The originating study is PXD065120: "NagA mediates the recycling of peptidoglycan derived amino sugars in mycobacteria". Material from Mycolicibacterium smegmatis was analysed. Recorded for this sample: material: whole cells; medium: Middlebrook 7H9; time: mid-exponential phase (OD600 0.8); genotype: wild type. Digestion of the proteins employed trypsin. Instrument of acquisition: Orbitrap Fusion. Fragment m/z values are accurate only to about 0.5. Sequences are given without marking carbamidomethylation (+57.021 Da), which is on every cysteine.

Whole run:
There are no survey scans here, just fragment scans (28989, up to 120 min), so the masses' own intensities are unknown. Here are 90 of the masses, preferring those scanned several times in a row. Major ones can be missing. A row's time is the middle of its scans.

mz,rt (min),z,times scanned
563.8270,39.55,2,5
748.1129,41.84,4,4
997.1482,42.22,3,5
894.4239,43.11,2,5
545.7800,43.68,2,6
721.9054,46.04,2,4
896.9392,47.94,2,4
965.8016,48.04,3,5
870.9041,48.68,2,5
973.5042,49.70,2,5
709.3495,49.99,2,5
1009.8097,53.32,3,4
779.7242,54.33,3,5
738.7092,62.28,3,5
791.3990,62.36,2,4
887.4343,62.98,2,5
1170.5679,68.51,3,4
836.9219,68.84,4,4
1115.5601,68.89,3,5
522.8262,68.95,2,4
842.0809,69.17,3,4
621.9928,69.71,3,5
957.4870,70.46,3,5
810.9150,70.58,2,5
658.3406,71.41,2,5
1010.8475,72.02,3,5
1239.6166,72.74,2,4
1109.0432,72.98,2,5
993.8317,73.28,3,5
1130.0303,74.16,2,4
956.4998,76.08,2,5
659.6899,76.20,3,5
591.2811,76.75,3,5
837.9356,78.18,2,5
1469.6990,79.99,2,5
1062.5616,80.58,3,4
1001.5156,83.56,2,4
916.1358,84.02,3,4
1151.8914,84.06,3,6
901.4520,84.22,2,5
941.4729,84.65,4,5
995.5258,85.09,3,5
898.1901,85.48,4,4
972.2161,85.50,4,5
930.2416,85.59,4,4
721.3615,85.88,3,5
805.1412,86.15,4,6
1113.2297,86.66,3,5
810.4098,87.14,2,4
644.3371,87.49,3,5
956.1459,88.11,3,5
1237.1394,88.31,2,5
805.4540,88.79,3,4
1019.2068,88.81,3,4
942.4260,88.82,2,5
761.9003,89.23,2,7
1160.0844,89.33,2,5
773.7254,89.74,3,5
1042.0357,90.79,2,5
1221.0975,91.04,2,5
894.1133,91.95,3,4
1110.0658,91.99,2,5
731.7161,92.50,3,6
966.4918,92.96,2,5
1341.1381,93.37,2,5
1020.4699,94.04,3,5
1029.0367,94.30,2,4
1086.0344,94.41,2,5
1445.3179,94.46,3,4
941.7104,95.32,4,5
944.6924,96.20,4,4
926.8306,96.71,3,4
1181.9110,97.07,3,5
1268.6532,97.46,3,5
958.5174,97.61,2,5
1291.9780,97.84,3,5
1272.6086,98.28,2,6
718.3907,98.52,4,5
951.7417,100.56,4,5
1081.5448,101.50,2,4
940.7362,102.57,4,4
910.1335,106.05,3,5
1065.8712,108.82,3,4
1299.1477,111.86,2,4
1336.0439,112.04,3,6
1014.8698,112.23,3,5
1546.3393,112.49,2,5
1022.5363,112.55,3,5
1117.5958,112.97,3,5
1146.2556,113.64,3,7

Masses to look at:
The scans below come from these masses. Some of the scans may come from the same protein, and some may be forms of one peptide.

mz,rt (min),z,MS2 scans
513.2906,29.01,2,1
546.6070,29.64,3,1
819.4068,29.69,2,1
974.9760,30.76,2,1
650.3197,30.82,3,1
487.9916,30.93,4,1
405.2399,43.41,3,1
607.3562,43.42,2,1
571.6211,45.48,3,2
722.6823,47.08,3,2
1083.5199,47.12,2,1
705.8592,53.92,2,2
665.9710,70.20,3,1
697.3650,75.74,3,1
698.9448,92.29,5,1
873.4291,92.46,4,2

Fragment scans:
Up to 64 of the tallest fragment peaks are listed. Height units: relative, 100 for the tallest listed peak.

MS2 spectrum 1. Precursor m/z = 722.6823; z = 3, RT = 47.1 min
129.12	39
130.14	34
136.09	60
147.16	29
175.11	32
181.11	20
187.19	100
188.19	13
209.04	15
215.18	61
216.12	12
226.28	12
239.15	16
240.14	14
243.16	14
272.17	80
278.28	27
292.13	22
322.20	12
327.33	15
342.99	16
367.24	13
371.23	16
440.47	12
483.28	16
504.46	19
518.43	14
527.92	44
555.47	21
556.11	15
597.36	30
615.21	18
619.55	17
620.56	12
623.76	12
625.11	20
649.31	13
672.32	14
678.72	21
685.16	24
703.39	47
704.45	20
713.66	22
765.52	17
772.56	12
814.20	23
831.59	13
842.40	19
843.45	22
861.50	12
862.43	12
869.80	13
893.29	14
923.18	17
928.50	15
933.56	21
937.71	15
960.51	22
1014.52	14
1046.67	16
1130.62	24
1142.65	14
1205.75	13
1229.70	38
Assignment: IAHEYMIDHGAYPSTLGYK
Confidence: secure
Other contenders: n/a
What each peak is:
129.12 y_1-H2O
136.09 immonium Y
147.16 y_1
226.28 b_4 2+
292.13 y_2-H2O
322.20 b_3
367.24 y_3
518.43 y_14 3+
556.11 b_9 2+
597.36 y_11 2+
685.16 y_18 3+
765.52 y_7
923.18 y_16 2+
928.50 y_8

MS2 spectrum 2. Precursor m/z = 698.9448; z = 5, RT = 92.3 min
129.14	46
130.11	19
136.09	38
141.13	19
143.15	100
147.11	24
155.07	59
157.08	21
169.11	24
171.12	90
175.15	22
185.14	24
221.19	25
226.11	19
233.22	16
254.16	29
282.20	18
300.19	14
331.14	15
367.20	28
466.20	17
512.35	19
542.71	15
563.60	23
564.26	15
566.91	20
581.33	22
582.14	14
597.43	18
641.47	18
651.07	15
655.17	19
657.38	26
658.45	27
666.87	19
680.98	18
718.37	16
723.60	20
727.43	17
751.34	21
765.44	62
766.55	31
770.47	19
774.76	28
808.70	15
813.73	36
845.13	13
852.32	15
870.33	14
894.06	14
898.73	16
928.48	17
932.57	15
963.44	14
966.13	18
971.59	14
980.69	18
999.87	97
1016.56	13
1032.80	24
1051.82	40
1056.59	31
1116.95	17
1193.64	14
Against scan 1, this peptide measures about 1324.66 Da heavier. Recurring here: scan 1's y_1, y_3, y_7, y_8 and y_11 2+.
Assignment: AVAPGVTTDELDRIAHEYMIDHGAYPSTLGYK
Confidence: secure
Other contenders: n/a
What each peak is:
129.14 y_1-H2O
136.09 immonium Y
143.15 a_2
147.11 y_1
171.12 b_2
367.20 y_3
564.26 y_5-NH3
581.33 y_5
597.43 y_11 2+
765.44 y_7
766.55 y_7 M+1
894.06 y_23 3+
928.48 y_8
966.13 y_25 3+
999.87 y_26 3+
1032.80 y_27 3+
1051.82 y_28 3+
1056.59 y_10
1193.64 y_11

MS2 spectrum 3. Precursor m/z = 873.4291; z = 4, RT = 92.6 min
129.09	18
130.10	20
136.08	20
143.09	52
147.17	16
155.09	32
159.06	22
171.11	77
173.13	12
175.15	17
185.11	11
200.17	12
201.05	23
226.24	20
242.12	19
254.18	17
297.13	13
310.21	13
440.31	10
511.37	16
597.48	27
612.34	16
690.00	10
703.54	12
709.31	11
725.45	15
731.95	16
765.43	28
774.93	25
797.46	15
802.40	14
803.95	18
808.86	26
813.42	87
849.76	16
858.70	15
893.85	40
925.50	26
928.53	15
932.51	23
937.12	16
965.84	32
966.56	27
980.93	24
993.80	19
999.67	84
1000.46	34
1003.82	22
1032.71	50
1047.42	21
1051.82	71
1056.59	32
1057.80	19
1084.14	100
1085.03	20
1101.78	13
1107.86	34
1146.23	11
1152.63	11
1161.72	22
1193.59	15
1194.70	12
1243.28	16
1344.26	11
Same neutral mass as scan 2, at another charge and at about the same time. Recurring here: that scan's y_8, y_10, y_11, y_11 2+, y_23 3+, y_25 3+, y_27 3+ and y_28 3+.
Assignment: AVAPGVTTDELDRIAHEYMIDHGAYPSTLGYK
Confidence: secure
Other contenders: n/a
What each peak is:
129.09 y_1-H2O
130.10 y_1-NH3
136.08 immonium Y
143.09 a_2
147.17 y_1
171.11 b_2
242.12 b_3
310.21 y_2
597.48 y_11 2+
765.43 y_7
774.93 y_20 3+
813.42 y_21 3+
858.70 y_15 2+
893.85 y_23 3+
928.53 y_8
932.51 y_24 3+
965.84 y_25 3+
999.67 y_9
1032.71 y_27 3+
1051.82 y_28 3+
1056.59 y_10
1107.86 y_30 3+
1161.72 y_20 2+
1193.59 y_11
1194.70 y_11 M+1

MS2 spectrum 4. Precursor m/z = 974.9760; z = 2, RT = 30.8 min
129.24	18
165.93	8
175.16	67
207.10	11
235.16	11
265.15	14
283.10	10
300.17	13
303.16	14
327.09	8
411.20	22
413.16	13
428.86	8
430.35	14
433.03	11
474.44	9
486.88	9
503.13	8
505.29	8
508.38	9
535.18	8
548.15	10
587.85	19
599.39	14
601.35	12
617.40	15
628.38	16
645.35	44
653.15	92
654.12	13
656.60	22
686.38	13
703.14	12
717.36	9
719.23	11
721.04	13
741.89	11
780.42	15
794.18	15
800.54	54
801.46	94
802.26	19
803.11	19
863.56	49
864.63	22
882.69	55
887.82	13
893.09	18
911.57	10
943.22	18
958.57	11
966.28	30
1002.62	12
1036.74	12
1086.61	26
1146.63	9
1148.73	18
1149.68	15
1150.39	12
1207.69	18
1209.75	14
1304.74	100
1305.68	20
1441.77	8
Assignment: GPQQPHPPFCIGGSGEKR
Confidence: probable
Other contenders: n/a
What each peak is:
175.16 y_1
265.15 b_3-H2O
283.10 b_3
303.16 y_2
411.20 b_4
508.38 b_5
617.40 a_6
628.38 b_6-NH3
645.35 b_6
653.15 y_12 2+
966.28 p-H2O 2+
1146.63 b_10
1207.69 y_11
1304.74 y_12
1305.68 y_12 M+1
1441.77 y_13

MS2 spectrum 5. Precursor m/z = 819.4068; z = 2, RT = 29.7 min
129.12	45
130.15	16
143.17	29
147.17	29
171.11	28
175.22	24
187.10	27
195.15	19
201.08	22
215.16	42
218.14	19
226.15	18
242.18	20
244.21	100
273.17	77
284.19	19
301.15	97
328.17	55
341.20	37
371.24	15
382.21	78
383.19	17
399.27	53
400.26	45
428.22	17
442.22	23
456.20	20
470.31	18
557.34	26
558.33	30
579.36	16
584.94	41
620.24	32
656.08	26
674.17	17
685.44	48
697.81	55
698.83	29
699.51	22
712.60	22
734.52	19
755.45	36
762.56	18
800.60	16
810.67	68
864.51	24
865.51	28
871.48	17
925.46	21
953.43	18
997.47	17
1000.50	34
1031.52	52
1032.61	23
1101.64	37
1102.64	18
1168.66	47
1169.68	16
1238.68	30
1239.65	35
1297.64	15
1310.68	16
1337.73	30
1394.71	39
Assignment: DVLAAHCADLGRDPK
Confidence: secure
Other contenders: n/a
What each peak is:
129.12 y_1-H2O
147.17 y_1
187.10 a_2
215.16 b_2
226.15 y_2-H2O
244.21 y_2
328.17 b_3
341.20 y_3-H2O
371.24 a_4
399.27 b_4
442.22 a_5
470.31 b_5
579.36 a_6
584.94 y_10 2+
620.24 y_11 2+
656.08 y_12 2+
685.44 y_6
712.60 y_13 2+
800.60 y_7
810.67 p-H2O 2+
871.48 y_8
925.46 a_9
953.43 b_9
1031.52 y_9
1032.61 y_9 M+1
1168.66 y_10
1169.68 y_10 M+1
1239.65 y_11
1310.68 y_12
1394.71 b_13

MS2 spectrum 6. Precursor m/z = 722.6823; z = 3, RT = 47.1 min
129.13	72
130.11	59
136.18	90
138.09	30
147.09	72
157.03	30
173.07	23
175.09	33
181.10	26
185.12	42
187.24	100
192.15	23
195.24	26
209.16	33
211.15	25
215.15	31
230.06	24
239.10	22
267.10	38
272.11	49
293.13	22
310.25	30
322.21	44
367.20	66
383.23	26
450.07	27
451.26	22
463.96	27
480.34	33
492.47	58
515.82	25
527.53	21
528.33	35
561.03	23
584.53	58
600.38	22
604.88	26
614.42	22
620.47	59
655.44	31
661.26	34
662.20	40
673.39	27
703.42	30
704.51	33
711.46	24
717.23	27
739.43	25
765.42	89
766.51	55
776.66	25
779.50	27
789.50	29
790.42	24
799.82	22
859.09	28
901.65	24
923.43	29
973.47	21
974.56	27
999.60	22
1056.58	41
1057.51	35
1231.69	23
The same precursor as scan 1 and at about the same time. Shared peaks include scan 1's b_3, y_1, y_3 and y_7.
Assignment: IAHEYMIDHGAYPSTLGYK
Confidence: secure
Other contenders: n/a
What each peak is:
129.13 y_1-H2O
136.18 immonium Y
147.09 y_1
185.12 b_2
293.13 y_2-NH3
310.25 y_2
322.21 b_3
367.20 y_3
383.23 y_7 2+
480.34 y_4
584.53 b_10 2+
614.42 b_5
711.46 y_13 2+
765.42 y_7
766.51 y_7 M+1
973.47 b_8
999.60 y_9
1056.58 y_10
1057.51 y_10 M+1

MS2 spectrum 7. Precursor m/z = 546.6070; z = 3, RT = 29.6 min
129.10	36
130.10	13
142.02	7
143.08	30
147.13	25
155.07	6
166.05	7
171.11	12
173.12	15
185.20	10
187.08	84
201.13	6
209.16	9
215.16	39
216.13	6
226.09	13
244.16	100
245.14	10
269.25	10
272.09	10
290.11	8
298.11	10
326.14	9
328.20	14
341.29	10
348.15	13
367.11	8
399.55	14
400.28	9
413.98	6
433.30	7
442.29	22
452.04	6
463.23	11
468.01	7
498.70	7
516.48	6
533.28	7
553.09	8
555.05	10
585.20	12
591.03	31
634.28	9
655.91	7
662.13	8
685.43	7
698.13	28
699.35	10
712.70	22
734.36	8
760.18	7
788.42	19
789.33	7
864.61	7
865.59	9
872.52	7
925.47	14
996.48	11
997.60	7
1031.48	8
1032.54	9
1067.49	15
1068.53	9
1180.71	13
The same neutral mass as scan 5, at another charge and at about the same time. Shared peaks include that scan's b_3, y_1, y_2, y_6, y_9, y_10 2+, y_12 2+ and y_13 2+.
Assignment: DVLAAHCADLGRDPK
Confidence: secure
Other contenders: n/a
What each peak is:
129.10 y_1-H2O
147.13 y_1
187.08 a_2
215.16 b_2
226.09 y_2-H2O
244.16 y_2
328.20 b_3
413.98 y_11 3+
442.29 a_5
516.48 y_9 2+
585.20 y_10 2+
655.91 y_12 2+
685.43 y_6
698.13 b_13 2+
712.70 y_13 2+
1031.48 y_9

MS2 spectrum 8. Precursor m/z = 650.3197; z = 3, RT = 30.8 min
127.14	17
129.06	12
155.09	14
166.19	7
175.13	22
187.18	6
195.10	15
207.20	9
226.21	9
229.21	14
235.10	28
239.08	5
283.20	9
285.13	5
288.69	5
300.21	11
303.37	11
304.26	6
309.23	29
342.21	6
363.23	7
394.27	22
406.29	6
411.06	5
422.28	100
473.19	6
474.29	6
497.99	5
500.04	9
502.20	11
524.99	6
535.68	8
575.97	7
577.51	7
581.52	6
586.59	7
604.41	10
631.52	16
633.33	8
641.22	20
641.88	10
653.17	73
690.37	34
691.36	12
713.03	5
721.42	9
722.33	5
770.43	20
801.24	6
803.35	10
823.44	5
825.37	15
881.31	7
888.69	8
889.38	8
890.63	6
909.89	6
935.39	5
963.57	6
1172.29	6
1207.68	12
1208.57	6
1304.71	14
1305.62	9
Same neutral mass as scan 4, at another charge and at about the same time. Shared peaks include that scan's b_3, b_4, y_1, y_2, y_11, y_12 and y_12 2+.
Assignment: GPQQPHPPFCIGGSGEKR
Confidence: secure
Other contenders: n/a
What each peak is:
127.14 a_2
155.09 b_2
175.13 y_1
283.20 b_3
285.13 y_2-H2O
288.69 y_5 2+
303.37 y_2
394.27 b_4-NH3
411.06 b_4
604.41 y_11 2+
631.52 y_17 3+
633.33 y_6
653.17 y_12 2+
690.37 y_7
691.36 y_7 M+1
721.42 y_13 2+
803.35 y_8
825.37 y_15-NH3 2+ or y_15-H2O 2+
963.57 y_9
1207.68 y_11
1208.57 y_11 M+1
1304.71 y_12
1305.62 y_12 M+1

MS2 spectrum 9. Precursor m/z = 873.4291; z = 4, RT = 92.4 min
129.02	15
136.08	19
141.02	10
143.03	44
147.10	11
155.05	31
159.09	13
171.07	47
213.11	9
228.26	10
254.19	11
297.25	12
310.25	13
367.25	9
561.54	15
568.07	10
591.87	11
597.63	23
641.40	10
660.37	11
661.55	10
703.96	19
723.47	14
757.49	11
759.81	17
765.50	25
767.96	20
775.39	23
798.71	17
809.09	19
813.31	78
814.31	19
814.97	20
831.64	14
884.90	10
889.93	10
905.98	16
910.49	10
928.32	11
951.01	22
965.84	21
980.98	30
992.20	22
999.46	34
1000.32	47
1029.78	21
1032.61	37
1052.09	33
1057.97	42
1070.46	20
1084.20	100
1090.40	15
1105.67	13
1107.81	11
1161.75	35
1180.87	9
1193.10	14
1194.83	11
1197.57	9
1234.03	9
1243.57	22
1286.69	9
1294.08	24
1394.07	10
The same precursor as scan 3 and at about the same time. The peaks in common include scan 3's y_2, y_7, y_8, y_9, y_20 2+, y_21 3+, y_27 3+ and y_30 3+.
Assignment: AVAPGVTTDELDRIAHEYMIDHGAYPSTLGYK
Confidence: probable
Other contenders: n/a
What each peak is:
129.02 y_1-H2O
136.08 immonium Y
143.03 a_2
147.10 y_1
171.07 b_2
310.25 y_2
367.25 y_3
765.50 y_7
813.31 y_21 3+
814.97 b_16-H2O 2+
831.64 b_23 3+
910.49 y_8-H2O
928.32 y_8
999.46 y_9
1032.61 y_27 3+
1107.81 y_30 3+
1161.75 y_20 2+

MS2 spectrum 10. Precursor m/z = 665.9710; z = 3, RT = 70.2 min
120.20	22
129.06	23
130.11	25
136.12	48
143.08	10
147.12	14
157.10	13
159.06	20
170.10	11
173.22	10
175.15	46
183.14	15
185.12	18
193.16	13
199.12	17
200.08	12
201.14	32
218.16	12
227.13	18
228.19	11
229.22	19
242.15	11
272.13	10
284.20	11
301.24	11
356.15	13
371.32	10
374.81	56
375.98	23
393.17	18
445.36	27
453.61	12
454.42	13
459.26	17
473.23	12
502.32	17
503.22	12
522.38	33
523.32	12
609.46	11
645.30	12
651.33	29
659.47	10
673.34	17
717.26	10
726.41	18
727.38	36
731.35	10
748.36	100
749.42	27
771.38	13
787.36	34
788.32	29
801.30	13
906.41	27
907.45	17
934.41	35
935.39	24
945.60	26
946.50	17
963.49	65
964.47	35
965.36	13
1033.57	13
Assignment: YADHWNFVGGTPEEFAR
Confidence: secure
Other contenders: n/a
What each peak is:
120.20 immonium F
136.12 immonium Y
157.10 y_1-H2O
159.06 immonium W
175.15 y_1
374.81 y_6 2+
393.17 y_3
522.38 y_4
523.32 y_4 M+1
645.30 a_5
651.33 y_5
673.34 b_5 or b_12 2+
731.35 y_6-NH3
748.36 y_6
749.42 y_6 M+1
787.36 b_6
906.41 y_8
907.45 y_8 M+1
934.41 b_7
935.39 b_7 M+1
963.49 y_9
964.47 y_9 M+1
1033.57 b_8

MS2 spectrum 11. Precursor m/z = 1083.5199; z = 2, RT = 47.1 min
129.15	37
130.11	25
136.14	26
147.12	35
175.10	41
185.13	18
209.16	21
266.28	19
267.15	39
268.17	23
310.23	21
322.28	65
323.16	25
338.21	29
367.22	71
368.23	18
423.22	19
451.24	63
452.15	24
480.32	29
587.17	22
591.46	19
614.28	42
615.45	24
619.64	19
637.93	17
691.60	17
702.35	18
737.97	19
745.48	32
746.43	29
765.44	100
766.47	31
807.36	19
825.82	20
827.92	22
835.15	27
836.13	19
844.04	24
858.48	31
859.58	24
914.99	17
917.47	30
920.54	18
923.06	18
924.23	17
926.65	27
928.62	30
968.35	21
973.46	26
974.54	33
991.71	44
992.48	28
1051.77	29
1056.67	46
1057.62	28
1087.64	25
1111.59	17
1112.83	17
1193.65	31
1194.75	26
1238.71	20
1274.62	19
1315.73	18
The same neutral mass as scan 1, at another charge and at about the same time. Shared peaks include scan 1's b_3, y_1, y_3, y_7, y_8 and y_16 2+.
Assignment: IAHEYMIDHGAYPSTLGYK
Confidence: secure
Other contenders: n/a
What each peak is:
129.15 y_1-H2O
136.14 immonium Y
147.12 y_1
185.13 b_2
310.23 y_2
322.28 b_3
367.22 y_3
368.23 y_3 M+1
423.22 a_4
451.24 b_4
452.15 b_4 M+1
480.32 y_4
614.28 b_5
745.48 b_6
765.44 y_7
766.47 y_7 M+1
844.04 b_15 2+
858.48 b_7
923.06 y_16 2+
928.62 y_8
973.46 b_8
991.71 y_17 2+
1056.67 y_10
1057.62 y_10 M+1
1193.65 y_11
1194.75 y_11 M+1
1238.71 b_11

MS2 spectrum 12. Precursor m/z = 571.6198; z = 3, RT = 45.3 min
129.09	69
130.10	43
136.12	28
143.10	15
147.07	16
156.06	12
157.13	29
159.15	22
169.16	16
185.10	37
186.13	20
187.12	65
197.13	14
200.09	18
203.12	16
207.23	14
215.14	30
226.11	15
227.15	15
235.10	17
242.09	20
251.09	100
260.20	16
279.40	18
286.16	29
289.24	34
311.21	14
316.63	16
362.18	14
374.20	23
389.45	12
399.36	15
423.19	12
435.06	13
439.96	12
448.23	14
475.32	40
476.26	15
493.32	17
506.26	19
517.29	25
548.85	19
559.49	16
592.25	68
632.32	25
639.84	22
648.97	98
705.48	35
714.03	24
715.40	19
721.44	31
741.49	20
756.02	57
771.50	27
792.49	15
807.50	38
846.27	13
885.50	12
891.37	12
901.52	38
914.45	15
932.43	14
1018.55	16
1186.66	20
Assignment: TTTIISFSDDETARR
Confidence: secure
Other contenders: n/a
What each peak is:
157.13 y_1-H2O
185.10 b_2-H2O
203.12 b_2
286.16 b_3-H2O
475.32 y_8 2+
548.85 y_9 2+
592.25 y_10 2+
632.32 y_5
648.97 y_11 2+
705.48 y_12 2+
756.02 y_13 2+

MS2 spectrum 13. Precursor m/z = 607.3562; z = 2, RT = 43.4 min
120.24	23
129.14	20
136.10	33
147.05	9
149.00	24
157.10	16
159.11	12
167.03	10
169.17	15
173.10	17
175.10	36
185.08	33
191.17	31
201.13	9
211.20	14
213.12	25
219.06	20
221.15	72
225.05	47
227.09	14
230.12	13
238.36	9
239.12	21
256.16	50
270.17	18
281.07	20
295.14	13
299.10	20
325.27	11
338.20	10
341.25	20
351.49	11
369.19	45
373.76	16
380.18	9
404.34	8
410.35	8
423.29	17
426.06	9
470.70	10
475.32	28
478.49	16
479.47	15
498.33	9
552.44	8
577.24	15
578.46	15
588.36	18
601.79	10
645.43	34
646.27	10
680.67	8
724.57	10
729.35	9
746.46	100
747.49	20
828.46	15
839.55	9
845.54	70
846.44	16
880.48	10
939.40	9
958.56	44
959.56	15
Assignment: VGVLVTGIHYR
Confidence: secure
Other contenders: n/a
What each peak is:
129.14 a_2
136.10 immonium Y
157.10 b_2
175.10 y_1
256.16 b_3
338.20 y_2
341.25 a_4
369.19 b_4
373.76 y_6 2+
423.29 y_7 2+
475.32 y_3
552.44 b_6-NH3
588.36 y_4
645.43 y_5
646.27 y_5 M+1
746.46 y_6
747.49 y_6 M+1
828.46 y_7-NH3
845.54 y_7
846.44 y_7 M+1
958.56 y_8
959.56 y_8 M+1

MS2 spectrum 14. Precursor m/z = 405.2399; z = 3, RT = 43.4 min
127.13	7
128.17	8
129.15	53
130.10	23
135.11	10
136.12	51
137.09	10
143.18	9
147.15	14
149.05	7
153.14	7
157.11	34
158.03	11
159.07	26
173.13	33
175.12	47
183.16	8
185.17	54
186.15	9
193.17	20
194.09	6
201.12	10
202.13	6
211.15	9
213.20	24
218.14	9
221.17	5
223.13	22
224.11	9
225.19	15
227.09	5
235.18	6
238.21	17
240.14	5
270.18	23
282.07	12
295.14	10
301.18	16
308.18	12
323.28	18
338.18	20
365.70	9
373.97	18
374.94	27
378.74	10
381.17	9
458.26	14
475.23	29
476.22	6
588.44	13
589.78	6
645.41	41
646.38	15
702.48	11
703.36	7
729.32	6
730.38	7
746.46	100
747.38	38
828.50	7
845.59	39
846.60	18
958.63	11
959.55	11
The same neutral mass as scan 13, at another charge and at about the same time. The peaks in common include that scan's y_2, y_3, y_4, y_5, y_6, y_6 2+, y_7 and y_8.
Assignment: VGVLVTGIHYR
Confidence: secure
Other contenders: n/a
What each peak is:
129.15 a_2
136.12 immonium Y
157.11 b_2
175.12 y_1
185.17 b_4 2+
238.21 b_3-H2O or y_3 2+
323.28 y_5 2+
338.18 y_2
373.97 y_6 2+
458.26 y_3-NH3
475.23 y_3
476.22 y_3 M+1
588.44 y_4
645.41 y_5
646.38 y_5 M+1
729.32 y_6-NH3
746.46 y_6
747.38 y_6 M+1
828.50 y_7-NH3
845.59 y_7
846.60 y_7 M+1
958.63 y_8

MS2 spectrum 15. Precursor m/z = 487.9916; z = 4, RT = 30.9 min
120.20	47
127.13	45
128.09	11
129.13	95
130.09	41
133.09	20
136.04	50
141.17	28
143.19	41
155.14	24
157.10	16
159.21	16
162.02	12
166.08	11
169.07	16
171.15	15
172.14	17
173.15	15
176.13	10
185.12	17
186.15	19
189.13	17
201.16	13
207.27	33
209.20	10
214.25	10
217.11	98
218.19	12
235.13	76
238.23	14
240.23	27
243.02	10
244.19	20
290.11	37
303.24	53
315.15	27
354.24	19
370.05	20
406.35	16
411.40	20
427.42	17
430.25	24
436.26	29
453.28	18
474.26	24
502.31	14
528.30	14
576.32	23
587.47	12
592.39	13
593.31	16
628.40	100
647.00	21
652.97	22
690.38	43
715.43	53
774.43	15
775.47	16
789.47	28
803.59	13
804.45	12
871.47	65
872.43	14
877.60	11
The same neutral mass as scan 8, in a different charge state and at about the same time. Shared peaks include scan 8's b_2, y_2, y_7, y_8 and y_12 2+.
Assignment: GPQQPHPPFCIGGSGEKR
Confidence: secure
Other contenders: n/a
What each peak is:
120.20 immonium F
127.13 a_2
155.14 b_2
157.10 y_1-H2O
303.24 y_2
411.40 b_4 or b_8-H2O 2+
576.32 y_5
652.97 y_12 2+
690.38 y_7
803.59 y_8

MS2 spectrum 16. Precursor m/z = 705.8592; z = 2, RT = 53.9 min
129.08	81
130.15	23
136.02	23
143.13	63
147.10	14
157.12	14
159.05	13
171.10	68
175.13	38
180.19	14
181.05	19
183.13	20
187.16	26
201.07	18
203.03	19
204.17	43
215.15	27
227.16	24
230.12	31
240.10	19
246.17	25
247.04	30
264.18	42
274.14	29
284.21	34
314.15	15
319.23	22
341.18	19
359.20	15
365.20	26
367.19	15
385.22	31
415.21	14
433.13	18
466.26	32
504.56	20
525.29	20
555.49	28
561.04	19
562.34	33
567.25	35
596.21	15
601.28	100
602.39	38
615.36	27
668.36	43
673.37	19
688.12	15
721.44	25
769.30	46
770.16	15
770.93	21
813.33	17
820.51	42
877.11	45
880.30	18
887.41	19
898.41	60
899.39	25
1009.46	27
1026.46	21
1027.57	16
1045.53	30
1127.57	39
Assignment: GLLTQETTTFDGK
Confidence: secure
Other contenders: n/a
What each peak is:
129.08 y_1-H2O
143.13 a_2
147.10 y_1
171.10 b_2
187.16 y_2-NH3
204.17 y_2
284.21 b_3
319.23 y_3
367.19 b_4-H2O
385.22 b_4
466.26 y_4
567.25 y_5
668.36 y_6
769.30 y_7
770.16 y_7 M+1
898.41 y_8
899.39 y_8 M+1
1009.46 y_9-NH3
1026.46 y_9
1027.57 y_9 M+1
1127.57 y_10

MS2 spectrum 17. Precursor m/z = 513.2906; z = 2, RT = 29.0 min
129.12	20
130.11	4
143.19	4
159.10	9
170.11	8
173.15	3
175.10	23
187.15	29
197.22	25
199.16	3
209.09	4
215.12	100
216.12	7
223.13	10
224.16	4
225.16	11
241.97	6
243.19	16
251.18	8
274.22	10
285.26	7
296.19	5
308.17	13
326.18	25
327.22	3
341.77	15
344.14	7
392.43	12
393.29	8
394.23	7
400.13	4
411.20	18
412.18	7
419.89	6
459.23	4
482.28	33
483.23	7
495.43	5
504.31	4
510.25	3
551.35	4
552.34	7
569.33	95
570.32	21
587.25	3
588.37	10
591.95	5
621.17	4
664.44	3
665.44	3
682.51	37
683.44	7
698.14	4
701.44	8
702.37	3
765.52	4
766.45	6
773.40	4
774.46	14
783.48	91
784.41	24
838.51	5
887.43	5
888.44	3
Assignment: EITLSAHVR
Confidence: secure
Other contenders: n/a
What each peak is:
175.10 y_1
215.12 a_2
225.16 b_2-H2O
243.19 b_2
274.22 y_2
285.26 y_5 2+
326.18 b_3-H2O
341.77 y_6 2+
344.14 b_3
392.43 y_7 2+
411.20 y_3
482.28 y_4
483.23 y_4 M+1
504.31 p-H2O 2+
551.35 y_5-H2O
552.34 y_5-NH3
569.33 y_5
570.32 y_5 M+1
664.44 y_6-H2O
665.44 y_6-NH3
682.51 y_6
683.44 y_6 M+1
765.52 y_7-H2O
766.45 y_7-NH3
783.48 y_7
784.41 y_7 M+1

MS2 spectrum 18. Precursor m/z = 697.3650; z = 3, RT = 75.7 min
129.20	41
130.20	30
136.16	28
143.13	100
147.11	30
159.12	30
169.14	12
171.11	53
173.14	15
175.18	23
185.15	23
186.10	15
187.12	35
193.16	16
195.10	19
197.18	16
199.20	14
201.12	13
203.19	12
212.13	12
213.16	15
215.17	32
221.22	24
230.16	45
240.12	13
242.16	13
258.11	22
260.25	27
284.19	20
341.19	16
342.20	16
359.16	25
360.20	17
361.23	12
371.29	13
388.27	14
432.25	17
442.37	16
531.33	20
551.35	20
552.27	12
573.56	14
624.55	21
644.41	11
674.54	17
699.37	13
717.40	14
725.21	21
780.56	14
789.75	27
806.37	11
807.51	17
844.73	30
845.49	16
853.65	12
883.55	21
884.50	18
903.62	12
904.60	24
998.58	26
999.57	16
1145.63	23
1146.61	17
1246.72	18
Compared with scan 16, the neutral mass is about 679.37 Da heavier. Shared peaks include scan 16's b_2, b_3 and y_1. Shifted by that mass: scan 16's y_2 to 883.55 (y_7 here), y_3 to 998.58 (y_8 here), y_4 to 1145.63 (y_9 here), y_5 to 1246.72 (y_10 here).
Assignment: GLLTQETTTFDGKFYQLK
Confidence: secure
Other contenders: n/a
What each peak is:
129.20 y_1-H2O
136.16 immonium Y
143.13 a_2
147.11 y_1
171.11 b_2
260.25 y_2
284.19 b_3
371.29 y_3-NH3
388.27 y_3
442.37 y_7 2+
551.35 y_4
573.56 y_9 2+
674.54 y_11 2+
725.21 y_12 2+
780.56 y_13-H2O 2+
789.75 y_13 2+
853.65 y_14 2+
883.55 y_7
998.58 y_8
999.57 y_8 M+1
1145.63 y_9
1146.61 y_9 M+1
1246.72 y_10

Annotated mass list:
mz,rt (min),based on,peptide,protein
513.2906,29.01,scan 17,EITLSAHVR,Luciferase-like protein (I7GFT1)
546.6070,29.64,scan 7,DVLAAHCADLGRDPK,Luciferase-like protein (I7GFT1)
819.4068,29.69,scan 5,DVLAAHCADLGRDPK,Luciferase-like protein (I7GFT1)
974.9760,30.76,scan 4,GPQQPHPPFCIGGSGEKR,Luciferase-like protein (I7GFT1)
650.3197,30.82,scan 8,GPQQPHPPFCIGGSGEKR,Luciferase-like protein (I7GFT1)
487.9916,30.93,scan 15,GPQQPHPPFCIGGSGEKR,Luciferase-like protein (I7GFT1)
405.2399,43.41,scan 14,VGVLVTGIHYR,Luciferase-like protein (I7GFT1)
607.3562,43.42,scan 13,VGVLVTGIHYR,Luciferase-like protein (I7GFT1)
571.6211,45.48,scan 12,TTTIISFSDDETARR,ornithine aminotransferase (I7G3X8)
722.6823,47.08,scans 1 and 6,IAHEYMIDHGAYPSTLGYK,map
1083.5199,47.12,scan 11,IAHEYMIDHGAYPSTLGYK,map
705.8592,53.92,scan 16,GLLTQETTTFDGK,Luciferase-like protein (I7GFT1)
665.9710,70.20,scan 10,YADHWNFVGGTPEEFAR,Luciferase-like protein (I7GFT1)
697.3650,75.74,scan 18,GLLTQETTTFDGKFYQLK,Luciferase-like protein (I7GFT1)
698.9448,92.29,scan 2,AVAPGVTTDELDRIAHEYMIDHGAYPSTLGYK,map
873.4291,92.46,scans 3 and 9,AVAPGVTTDELDRIAHEYMIDHGAYPSTLGYK,map

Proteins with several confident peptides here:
- Scans 1, 2, 3, 6, 9 and 11: 2 peptides of Methionine aminopeptidase (map, I7FJS2). These scans cover residues 67-98 of its 285 residues.
- Scans 4, 5, 7, 8, 10, 13, 14, 15, 16, 17 and 18: 7 peptides of Luciferase-like protein (MSMEI_6285, I7GFT1). These scans cover residues 98-108, 167-184, 192-209, 217-233 and 236-259 of its 313 residues.